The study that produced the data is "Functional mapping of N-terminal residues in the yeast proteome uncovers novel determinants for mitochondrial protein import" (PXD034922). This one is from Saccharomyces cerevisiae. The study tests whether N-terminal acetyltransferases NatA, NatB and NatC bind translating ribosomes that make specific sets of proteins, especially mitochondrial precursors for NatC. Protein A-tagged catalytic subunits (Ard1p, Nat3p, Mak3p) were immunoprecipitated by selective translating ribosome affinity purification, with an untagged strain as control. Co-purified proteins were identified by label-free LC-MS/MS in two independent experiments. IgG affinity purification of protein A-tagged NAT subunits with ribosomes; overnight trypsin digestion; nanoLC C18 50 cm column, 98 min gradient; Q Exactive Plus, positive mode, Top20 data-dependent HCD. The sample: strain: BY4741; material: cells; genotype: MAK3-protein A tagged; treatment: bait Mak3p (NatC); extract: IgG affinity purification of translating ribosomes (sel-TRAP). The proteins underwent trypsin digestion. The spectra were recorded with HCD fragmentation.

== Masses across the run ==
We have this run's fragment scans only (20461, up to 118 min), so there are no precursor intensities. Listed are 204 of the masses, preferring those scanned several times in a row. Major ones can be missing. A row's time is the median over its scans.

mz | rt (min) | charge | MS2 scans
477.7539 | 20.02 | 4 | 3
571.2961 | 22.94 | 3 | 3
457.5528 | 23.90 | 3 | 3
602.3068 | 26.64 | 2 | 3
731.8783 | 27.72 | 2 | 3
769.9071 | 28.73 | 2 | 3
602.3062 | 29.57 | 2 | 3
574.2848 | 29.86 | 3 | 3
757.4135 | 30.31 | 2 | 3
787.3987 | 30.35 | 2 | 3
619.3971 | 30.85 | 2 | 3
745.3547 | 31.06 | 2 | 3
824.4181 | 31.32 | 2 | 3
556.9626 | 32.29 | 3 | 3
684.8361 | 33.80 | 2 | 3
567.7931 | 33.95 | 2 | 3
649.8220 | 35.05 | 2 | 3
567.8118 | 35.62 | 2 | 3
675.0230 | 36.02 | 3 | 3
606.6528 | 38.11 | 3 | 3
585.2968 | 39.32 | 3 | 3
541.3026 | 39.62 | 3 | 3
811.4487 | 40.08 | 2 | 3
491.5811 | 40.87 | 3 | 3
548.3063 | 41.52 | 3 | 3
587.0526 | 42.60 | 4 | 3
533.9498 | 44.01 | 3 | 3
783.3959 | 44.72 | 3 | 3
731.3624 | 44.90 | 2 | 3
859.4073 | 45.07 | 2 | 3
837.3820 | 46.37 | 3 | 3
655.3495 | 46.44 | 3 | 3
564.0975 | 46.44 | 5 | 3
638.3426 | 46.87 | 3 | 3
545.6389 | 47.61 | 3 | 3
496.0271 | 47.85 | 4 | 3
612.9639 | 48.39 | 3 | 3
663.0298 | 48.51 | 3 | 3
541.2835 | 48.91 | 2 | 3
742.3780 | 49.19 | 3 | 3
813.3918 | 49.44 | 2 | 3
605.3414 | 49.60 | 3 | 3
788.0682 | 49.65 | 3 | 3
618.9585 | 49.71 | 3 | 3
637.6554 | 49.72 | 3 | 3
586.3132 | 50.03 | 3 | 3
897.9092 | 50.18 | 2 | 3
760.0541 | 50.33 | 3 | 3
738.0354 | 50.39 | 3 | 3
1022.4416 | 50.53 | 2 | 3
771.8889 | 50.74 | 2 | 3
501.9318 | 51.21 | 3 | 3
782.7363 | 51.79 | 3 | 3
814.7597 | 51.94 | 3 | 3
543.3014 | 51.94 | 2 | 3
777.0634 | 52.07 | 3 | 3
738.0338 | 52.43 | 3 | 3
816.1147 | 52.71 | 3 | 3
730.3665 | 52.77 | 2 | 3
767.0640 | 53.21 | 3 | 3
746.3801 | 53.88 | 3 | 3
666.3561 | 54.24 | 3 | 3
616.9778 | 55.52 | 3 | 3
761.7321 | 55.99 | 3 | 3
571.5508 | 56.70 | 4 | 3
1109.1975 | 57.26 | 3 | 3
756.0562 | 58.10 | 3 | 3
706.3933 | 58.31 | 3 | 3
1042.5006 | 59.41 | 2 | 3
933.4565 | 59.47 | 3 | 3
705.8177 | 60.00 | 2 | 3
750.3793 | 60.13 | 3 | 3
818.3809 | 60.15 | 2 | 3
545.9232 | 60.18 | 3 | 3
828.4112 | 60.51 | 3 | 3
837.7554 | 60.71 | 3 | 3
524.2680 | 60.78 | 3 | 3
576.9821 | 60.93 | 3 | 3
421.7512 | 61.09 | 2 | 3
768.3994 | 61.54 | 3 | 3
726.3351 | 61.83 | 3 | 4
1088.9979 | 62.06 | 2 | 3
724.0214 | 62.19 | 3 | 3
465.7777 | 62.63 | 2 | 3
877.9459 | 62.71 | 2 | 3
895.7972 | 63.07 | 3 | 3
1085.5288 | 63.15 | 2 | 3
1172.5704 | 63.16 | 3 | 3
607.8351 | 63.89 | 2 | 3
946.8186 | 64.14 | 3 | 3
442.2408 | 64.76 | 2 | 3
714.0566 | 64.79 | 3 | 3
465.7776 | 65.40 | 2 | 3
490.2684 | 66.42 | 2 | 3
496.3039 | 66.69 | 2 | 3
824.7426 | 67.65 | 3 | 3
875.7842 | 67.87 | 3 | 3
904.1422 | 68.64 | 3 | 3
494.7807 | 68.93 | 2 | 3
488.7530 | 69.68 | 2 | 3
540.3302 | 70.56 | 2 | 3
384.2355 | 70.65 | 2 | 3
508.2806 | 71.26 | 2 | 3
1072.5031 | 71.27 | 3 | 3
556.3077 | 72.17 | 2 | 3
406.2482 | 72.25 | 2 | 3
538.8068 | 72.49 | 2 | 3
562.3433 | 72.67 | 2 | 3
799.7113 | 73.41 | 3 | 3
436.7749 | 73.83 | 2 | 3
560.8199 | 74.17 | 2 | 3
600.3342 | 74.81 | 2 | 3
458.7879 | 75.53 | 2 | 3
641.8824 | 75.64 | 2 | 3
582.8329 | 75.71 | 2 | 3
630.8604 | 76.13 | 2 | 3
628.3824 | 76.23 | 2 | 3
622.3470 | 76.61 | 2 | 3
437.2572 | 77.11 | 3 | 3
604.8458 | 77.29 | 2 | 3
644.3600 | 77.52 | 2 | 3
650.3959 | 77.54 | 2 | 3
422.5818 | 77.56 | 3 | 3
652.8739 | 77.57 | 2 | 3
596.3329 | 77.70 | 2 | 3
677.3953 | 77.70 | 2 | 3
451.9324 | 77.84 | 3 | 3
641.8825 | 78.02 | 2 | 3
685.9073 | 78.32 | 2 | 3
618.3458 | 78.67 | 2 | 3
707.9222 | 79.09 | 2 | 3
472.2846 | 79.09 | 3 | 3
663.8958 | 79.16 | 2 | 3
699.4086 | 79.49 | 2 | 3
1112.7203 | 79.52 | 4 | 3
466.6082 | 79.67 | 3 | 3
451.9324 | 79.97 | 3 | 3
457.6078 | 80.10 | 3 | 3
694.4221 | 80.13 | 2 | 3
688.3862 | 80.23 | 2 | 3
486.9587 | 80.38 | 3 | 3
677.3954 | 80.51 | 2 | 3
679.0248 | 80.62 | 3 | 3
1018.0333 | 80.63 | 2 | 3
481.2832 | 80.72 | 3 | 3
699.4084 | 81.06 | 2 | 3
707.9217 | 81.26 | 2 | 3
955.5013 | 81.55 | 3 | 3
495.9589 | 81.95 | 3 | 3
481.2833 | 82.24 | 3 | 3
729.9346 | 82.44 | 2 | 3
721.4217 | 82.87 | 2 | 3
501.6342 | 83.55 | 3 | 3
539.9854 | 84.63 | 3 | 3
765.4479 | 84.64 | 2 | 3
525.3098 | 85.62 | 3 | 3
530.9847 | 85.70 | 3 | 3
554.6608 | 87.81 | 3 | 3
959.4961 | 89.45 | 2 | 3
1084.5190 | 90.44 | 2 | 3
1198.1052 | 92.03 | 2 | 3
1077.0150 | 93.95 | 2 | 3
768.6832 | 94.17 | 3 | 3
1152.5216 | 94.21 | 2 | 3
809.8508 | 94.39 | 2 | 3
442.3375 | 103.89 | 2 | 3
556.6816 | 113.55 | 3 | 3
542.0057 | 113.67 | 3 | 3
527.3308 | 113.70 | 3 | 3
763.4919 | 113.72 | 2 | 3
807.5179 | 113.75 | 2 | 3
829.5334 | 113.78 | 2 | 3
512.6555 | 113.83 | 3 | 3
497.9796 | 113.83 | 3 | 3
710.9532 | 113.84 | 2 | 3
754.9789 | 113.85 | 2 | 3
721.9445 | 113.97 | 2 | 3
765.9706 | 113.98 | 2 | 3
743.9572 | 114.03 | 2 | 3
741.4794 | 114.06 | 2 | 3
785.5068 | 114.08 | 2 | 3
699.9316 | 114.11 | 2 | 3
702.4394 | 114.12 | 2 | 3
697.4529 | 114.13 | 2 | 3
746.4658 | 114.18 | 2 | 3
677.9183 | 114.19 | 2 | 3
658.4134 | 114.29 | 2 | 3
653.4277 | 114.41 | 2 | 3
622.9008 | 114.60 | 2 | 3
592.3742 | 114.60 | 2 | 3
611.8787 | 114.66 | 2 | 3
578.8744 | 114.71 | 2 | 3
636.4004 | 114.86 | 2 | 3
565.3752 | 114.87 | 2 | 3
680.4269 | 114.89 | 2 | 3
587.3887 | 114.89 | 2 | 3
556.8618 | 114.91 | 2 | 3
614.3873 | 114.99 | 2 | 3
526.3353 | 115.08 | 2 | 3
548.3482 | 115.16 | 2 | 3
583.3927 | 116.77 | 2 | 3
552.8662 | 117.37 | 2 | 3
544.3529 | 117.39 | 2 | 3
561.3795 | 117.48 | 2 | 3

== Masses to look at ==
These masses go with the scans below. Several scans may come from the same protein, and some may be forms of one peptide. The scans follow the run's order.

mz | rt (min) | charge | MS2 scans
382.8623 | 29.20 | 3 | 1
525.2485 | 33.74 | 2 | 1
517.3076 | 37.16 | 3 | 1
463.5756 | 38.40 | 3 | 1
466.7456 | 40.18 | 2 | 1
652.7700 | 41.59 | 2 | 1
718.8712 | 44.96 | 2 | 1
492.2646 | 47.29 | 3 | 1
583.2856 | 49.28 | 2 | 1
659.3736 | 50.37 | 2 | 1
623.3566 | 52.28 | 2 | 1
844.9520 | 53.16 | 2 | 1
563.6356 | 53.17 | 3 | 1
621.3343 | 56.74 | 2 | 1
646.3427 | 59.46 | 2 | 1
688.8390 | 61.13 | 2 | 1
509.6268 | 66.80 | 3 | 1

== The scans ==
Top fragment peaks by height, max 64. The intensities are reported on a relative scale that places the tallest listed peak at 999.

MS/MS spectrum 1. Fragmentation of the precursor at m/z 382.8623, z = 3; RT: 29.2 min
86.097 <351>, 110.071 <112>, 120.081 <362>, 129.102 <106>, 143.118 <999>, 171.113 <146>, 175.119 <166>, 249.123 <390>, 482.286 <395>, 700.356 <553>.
Peak identities: y1 175.12, y4 482.29, y6 700.36, b2 171.11, a2 143.12, immonium L/I 86.10, immonium H 110.07, immonium F 120.08
Match: AVEFSMGHIR [probable]
Protein: Mediator of RNA polymerase II transcription subunit 4 (MED4, Q12343)

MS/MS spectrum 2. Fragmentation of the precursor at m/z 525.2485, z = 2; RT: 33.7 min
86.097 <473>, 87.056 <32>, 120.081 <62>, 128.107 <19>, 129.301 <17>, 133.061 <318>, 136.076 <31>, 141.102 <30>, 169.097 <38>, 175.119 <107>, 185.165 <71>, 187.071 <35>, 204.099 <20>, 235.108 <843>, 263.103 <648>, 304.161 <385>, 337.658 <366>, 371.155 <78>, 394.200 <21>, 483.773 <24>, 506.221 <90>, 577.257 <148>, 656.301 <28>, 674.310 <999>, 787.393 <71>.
Peak identities: y1 175.12, y2 304.16, y4 506.22, y5 577.26, y6 674.31, y6++ 337.66, y7 787.39, y7++ 394.20, b2 263.10, y6-H2O 656.30, a2 235.11, int. PA-CO 141.10, int. PA 169.10, int. PASD 371.16, immonium L/I 86.10, immonium F 120.08
Match: DFLPASDER [secure]
Protein: Heterogeneous nuclear rnp K-like protein 2 (HEK2, P38199)

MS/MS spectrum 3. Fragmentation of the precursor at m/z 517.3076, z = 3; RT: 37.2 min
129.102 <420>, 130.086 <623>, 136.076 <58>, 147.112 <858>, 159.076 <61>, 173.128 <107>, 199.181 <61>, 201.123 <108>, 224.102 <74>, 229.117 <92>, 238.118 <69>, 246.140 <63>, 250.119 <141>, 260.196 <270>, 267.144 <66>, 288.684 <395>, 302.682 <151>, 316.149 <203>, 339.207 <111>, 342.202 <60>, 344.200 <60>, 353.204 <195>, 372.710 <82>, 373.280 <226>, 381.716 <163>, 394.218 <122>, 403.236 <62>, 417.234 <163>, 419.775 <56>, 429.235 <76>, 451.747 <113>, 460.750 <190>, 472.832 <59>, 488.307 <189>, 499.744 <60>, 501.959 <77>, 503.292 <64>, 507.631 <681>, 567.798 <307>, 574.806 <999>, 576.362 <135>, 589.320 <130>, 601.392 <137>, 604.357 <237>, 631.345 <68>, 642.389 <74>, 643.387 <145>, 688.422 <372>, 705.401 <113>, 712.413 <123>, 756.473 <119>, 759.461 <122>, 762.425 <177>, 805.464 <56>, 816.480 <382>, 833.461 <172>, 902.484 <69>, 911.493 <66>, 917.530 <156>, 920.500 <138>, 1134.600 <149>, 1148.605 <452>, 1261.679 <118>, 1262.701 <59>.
Peak identities: b7 805.46, b7++ 403.24, b9++ 503.29, b10 1134.60
Match: LKHPESLSLEIKR [outside chance]
Protein: Serine/threonine-protein kinase CLA4 (CLA4, P48562), if the peptide is right

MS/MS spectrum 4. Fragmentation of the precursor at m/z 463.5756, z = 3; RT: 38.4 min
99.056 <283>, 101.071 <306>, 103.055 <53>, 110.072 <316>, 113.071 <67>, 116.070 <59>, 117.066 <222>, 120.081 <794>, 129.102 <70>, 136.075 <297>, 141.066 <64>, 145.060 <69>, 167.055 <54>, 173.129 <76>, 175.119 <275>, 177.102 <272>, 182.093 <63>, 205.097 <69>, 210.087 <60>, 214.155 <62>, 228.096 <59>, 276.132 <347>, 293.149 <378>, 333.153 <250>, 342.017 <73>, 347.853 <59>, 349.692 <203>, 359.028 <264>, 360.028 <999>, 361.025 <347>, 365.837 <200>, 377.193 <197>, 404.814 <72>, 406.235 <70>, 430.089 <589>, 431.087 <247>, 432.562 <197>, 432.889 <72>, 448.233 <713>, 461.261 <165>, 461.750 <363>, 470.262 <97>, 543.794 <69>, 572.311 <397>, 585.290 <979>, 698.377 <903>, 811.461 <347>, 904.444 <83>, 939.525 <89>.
Peak identities: y1 175.12, y3 377.19, y4 448.23, y5 585.29, y5++ 293.15, y6 698.38, y6++ 349.69, y7 811.46, y7++ 406.24, y8 939.53, y8++ 470.26, y9++ 543.79, y10++ 572.31, b2 145.06, y8-NH3++ 461.75, b3-H2O 228.10, a2 117.07, int. GF-CO 177.10, int. GF 205.10, int. FQ 276.13, int. GFQ 333.15, immonium Q 101.07, immonium H 110.07, immonium F 120.08
Match: GSTGFQILHAAMR [secure]
Protein: Pumilio homology domain family member 6 (PUF6, Q04373)

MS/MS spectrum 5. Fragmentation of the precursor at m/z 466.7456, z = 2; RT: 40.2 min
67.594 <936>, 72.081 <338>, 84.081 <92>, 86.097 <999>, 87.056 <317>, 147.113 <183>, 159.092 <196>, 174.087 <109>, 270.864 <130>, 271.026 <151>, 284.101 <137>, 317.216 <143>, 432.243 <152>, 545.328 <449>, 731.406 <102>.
Peak identities: y1 147.11, y3 317.22, y4 432.24, y5 545.33, y6 731.41, a1 87.06, a2 174.09, immonium K-NH3 84.08, immonium L/I 86.10, immonium W 159.09
Match: NSWIDGIK [secure]
Protein: Trafficking protein particle complex II-specific subunit 120 (TRS120, Q04183)

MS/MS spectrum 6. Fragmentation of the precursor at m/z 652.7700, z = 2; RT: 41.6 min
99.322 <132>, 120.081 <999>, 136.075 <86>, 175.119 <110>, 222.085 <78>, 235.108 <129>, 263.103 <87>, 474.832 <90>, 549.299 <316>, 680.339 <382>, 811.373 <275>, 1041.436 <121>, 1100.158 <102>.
Peak identities: y1 175.12, y5 549.30, y6 680.34, y7 811.37, y9 1041.44, b2 263.10, a2 235.11, immonium F 120.08
Match: FDDDMMSSSLR with an M+1 precursor [secure]
Protein: RHO1 GDP-GTP exchange protein 2 (ROM2, P51862)

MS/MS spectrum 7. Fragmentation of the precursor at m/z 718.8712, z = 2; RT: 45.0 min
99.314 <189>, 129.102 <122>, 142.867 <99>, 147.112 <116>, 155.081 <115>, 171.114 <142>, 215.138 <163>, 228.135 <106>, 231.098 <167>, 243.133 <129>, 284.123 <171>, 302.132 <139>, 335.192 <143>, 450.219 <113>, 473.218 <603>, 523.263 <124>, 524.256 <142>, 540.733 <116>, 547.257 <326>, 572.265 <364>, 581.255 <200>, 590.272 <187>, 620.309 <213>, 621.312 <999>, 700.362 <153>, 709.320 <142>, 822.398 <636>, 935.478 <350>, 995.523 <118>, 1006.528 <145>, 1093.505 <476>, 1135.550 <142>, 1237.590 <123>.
Peak identities: y1 147.11, y3 335.19, y4 450.22, y5 581.26, y6 709.32, y7 822.40, y8 935.48, y9 1006.53, y10 1135.55, y1-H2O 129.10, int. TEA-H2O 284.12, int. TEA 302.13
Match: LSTEAILQMDSTK [secure]
Protein: Pre-tRNA-processing protein PTA1 (PTA1, Q01329)

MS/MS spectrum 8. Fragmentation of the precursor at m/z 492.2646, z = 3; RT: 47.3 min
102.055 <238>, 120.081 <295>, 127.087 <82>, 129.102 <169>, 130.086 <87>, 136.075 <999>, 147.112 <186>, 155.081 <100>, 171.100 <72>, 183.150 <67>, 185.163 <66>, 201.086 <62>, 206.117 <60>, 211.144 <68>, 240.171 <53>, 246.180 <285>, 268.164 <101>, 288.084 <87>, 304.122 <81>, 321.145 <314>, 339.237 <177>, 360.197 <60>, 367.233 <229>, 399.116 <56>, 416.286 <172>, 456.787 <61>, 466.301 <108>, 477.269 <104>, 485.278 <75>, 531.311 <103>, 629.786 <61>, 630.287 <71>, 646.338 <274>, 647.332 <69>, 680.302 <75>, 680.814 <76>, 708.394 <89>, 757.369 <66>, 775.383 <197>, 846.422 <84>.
Peak identities: -
Match: no confident match

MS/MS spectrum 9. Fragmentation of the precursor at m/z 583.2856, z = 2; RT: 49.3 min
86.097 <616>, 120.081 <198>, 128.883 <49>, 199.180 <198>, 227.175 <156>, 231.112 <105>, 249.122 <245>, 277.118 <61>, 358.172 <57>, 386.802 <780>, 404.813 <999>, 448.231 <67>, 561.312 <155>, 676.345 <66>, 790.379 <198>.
Peak identities: y3 448.23, y4 561.31, y5 676.35, y6 790.38, b2 277.12, b3-H2O 358.17, a2 249.12, immonium L/I 86.10, immonium F 120.08
Match: EFVNDIWSR [secure]
Protein: COMPASS component SPP1 (SPP1, Q03012)

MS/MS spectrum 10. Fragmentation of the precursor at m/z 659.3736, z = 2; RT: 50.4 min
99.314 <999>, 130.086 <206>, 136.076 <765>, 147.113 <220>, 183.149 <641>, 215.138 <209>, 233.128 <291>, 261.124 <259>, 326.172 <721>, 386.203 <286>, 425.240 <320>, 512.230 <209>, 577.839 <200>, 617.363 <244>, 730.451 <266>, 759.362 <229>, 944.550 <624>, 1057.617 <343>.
Peak identities: y1 147.11, y5 617.36, y6 730.45, y8 944.55, y9 1057.62, y10++ 577.84, b2 261.12, y1-NH3 130.09, y3-NH3 386.20, a2 233.13, int. IT 215.14, int. PLD 326.17, int. PLDV 425.24, immonium Y 136.08
Match: YPLDVITLQQK [secure]
Protein: Pre-mRNA-splicing factor RSE1 (RSE1, Q04693)

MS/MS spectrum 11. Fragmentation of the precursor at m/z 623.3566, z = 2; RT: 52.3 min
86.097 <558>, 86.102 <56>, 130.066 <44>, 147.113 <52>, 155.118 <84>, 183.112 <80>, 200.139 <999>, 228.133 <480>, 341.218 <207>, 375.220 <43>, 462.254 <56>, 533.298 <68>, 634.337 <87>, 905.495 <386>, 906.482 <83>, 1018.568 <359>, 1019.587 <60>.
Peak identities: y1 147.11, y3 375.22, y4 462.25, y5 533.30, y6 634.34, y9 905.50, y10 1018.57, b2 228.13, b3 341.22, a2 200.14, immonium L/I 86.10
Match: NLIGTITASVEK [secure]
Protein: Pumilio homology domain family member 6 (PUF6, Q04373)

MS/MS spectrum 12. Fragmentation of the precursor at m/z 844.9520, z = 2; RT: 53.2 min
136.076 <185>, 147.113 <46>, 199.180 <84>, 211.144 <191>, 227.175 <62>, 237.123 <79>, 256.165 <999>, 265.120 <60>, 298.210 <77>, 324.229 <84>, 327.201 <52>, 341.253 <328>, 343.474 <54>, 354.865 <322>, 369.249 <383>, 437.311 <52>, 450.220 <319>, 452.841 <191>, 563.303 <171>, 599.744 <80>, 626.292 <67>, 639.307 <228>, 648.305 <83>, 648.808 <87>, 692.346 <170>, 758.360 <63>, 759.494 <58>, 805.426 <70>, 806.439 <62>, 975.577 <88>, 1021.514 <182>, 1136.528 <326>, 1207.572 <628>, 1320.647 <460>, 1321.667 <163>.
Peak identities: y1 147.11, y4 450.22, y5 563.30, y6 692.35, y7 805.43, y9 1021.51, y10 1136.53, y11 1207.57, y12 1320.65, b3 256.17, b4 369.25, a4 341.25, int. LI-CO 199.18, int. LI 227.18, int. ALI 298.21
Match: AALILADSEIEISSEK [secure]
Protein: Large ribosomal subunit protein P1A (RPP1A, P05318)

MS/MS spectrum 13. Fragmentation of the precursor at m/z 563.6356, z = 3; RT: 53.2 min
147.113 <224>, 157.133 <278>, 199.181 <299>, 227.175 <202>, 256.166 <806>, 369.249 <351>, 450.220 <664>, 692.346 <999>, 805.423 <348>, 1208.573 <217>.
Same neutral mass as scan 12, at another charge and at about the same time. The peaks in common include scan 12's b3, b4, y1, y4, y6 and y7.
Peak identities: y1 147.11, y4 450.22, y6 692.35, y7 805.42, b3 256.17, b4 369.25, int. LI-CO 199.18, int. LI 227.18
Match: AALILADSEIEISSEK [probable]
Protein: Large ribosomal subunit protein P1A (RPP1A, P05318)

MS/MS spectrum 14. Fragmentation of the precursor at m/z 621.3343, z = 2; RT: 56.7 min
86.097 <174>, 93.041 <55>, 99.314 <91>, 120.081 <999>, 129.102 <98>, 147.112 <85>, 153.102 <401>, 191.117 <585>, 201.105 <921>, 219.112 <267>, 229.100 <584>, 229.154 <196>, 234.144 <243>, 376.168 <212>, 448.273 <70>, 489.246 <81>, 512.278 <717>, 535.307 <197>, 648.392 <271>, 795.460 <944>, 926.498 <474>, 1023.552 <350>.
Peak identities: y1 147.11, y2 234.14, y4 448.27, y5 535.31, y6 648.39, y7 795.46, y8 926.50, y9 1023.55, y9++ 512.28, b2 219.11, y1-H2O 129.10, a2 191.12, int. PM-CO 201.11, int. PM 229.10, int. PMF 376.17, immonium L/I 86.10, immonium F 120.08
Match: FAPMFLSTISK [secure]
Protein: Pumilio homology domain family member 6 (PUF6, Q04373)

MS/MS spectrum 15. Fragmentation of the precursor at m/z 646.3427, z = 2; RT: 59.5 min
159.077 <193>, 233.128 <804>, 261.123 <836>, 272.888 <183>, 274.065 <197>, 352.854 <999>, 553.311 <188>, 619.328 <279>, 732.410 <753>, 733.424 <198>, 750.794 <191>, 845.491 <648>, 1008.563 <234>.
Peak identities: y5 619.33, y6 732.41, y7 845.49, y8 1008.56, y9++ 553.31, a2 159.08, int. PY-CO 233.13, int. PY 261.12
Match: DAPYLIEEITK [secure]
Protein: Superkiller protein 3 (SKI3, P17883)

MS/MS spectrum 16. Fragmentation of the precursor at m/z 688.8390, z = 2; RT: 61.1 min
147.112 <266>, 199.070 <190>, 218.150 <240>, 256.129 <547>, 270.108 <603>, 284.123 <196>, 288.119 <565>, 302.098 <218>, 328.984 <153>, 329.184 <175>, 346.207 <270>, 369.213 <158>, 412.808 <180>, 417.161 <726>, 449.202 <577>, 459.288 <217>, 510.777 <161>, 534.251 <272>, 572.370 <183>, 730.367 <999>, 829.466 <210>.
Peak identities: y1 147.11, y2 218.15, y3 346.21, y4 459.29, y5 572.37, y7 829.47, b3 288.12, b4 417.16, y3-NH3 329.18, b2-H2O 199.07, b3-H2O 270.11
Match: [+42.0106]-SSAEMEQLLQAK [secure]
Protein: Pre-tRNA-processing protein PTA1 (PTA1, Q01329)

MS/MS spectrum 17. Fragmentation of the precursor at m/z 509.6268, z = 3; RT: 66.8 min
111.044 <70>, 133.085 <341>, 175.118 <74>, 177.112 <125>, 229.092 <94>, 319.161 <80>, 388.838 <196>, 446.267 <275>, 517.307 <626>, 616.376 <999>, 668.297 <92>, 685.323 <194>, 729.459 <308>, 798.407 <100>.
Peak identities: y1 175.12, y4 446.27, y5 517.31, y6 616.38, y7 729.46, b2 229.09, b7 685.32, b8 798.41, b7-NH3 668.30
Match: NNTGLANILVATLGR [secure]
Protein: Small ribosomal subunit protein mS27 (MRP13, P12686)

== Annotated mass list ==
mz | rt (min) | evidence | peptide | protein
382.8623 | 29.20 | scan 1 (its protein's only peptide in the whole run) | AVEFSMGHIR | MED4 (rests on one peptide)
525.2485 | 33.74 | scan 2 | DFLPASDER | HEK2
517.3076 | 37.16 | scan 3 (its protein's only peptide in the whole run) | LKHPESLSLEIKR (only a guess) | CLA4, if the peptide is right (rests on one peptide)
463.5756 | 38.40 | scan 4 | GSTGFQILHAAMR | PUF6
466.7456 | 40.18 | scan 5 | NSWIDGIK | TRS120
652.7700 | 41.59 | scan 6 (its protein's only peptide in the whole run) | FDDDMMSSSLR with an M+1 precursor | ROM2 (rests on one peptide)
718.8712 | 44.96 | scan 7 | LSTEAILQMDSTK | PTA1
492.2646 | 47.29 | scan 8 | unknown | -
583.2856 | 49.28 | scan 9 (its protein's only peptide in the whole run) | EFVNDIWSR | SPP1 (rests on one peptide)
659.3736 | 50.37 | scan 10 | YPLDVITLQQK | RSE1
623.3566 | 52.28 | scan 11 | NLIGTITASVEK | PUF6
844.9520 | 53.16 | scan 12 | AALILADSEIEISSEK | RPP1A
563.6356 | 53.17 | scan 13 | AALILADSEIEISSEK | RPP1A
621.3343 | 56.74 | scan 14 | FAPMFLSTISK | PUF6
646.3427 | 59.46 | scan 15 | DAPYLIEEITK | SKI3
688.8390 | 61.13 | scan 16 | [+42.0106]-SSAEMEQLLQAK | PTA1
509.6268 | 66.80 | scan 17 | NNTGLANILVATLGR | MRP13

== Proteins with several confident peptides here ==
- Scans 4, 11 and 14: 3 peptides of Pumilio homology domain family member 6 (PUF6, Q04373). These scans cover residues 300-324 and 479-489 of its 656 residues.
- Scans 7 and 16: 2 peptides of Pre-tRNA-processing protein PTA1 (PTA1, Q01329). These scans cover residues 2-13 and 455-467 of its 785 residues.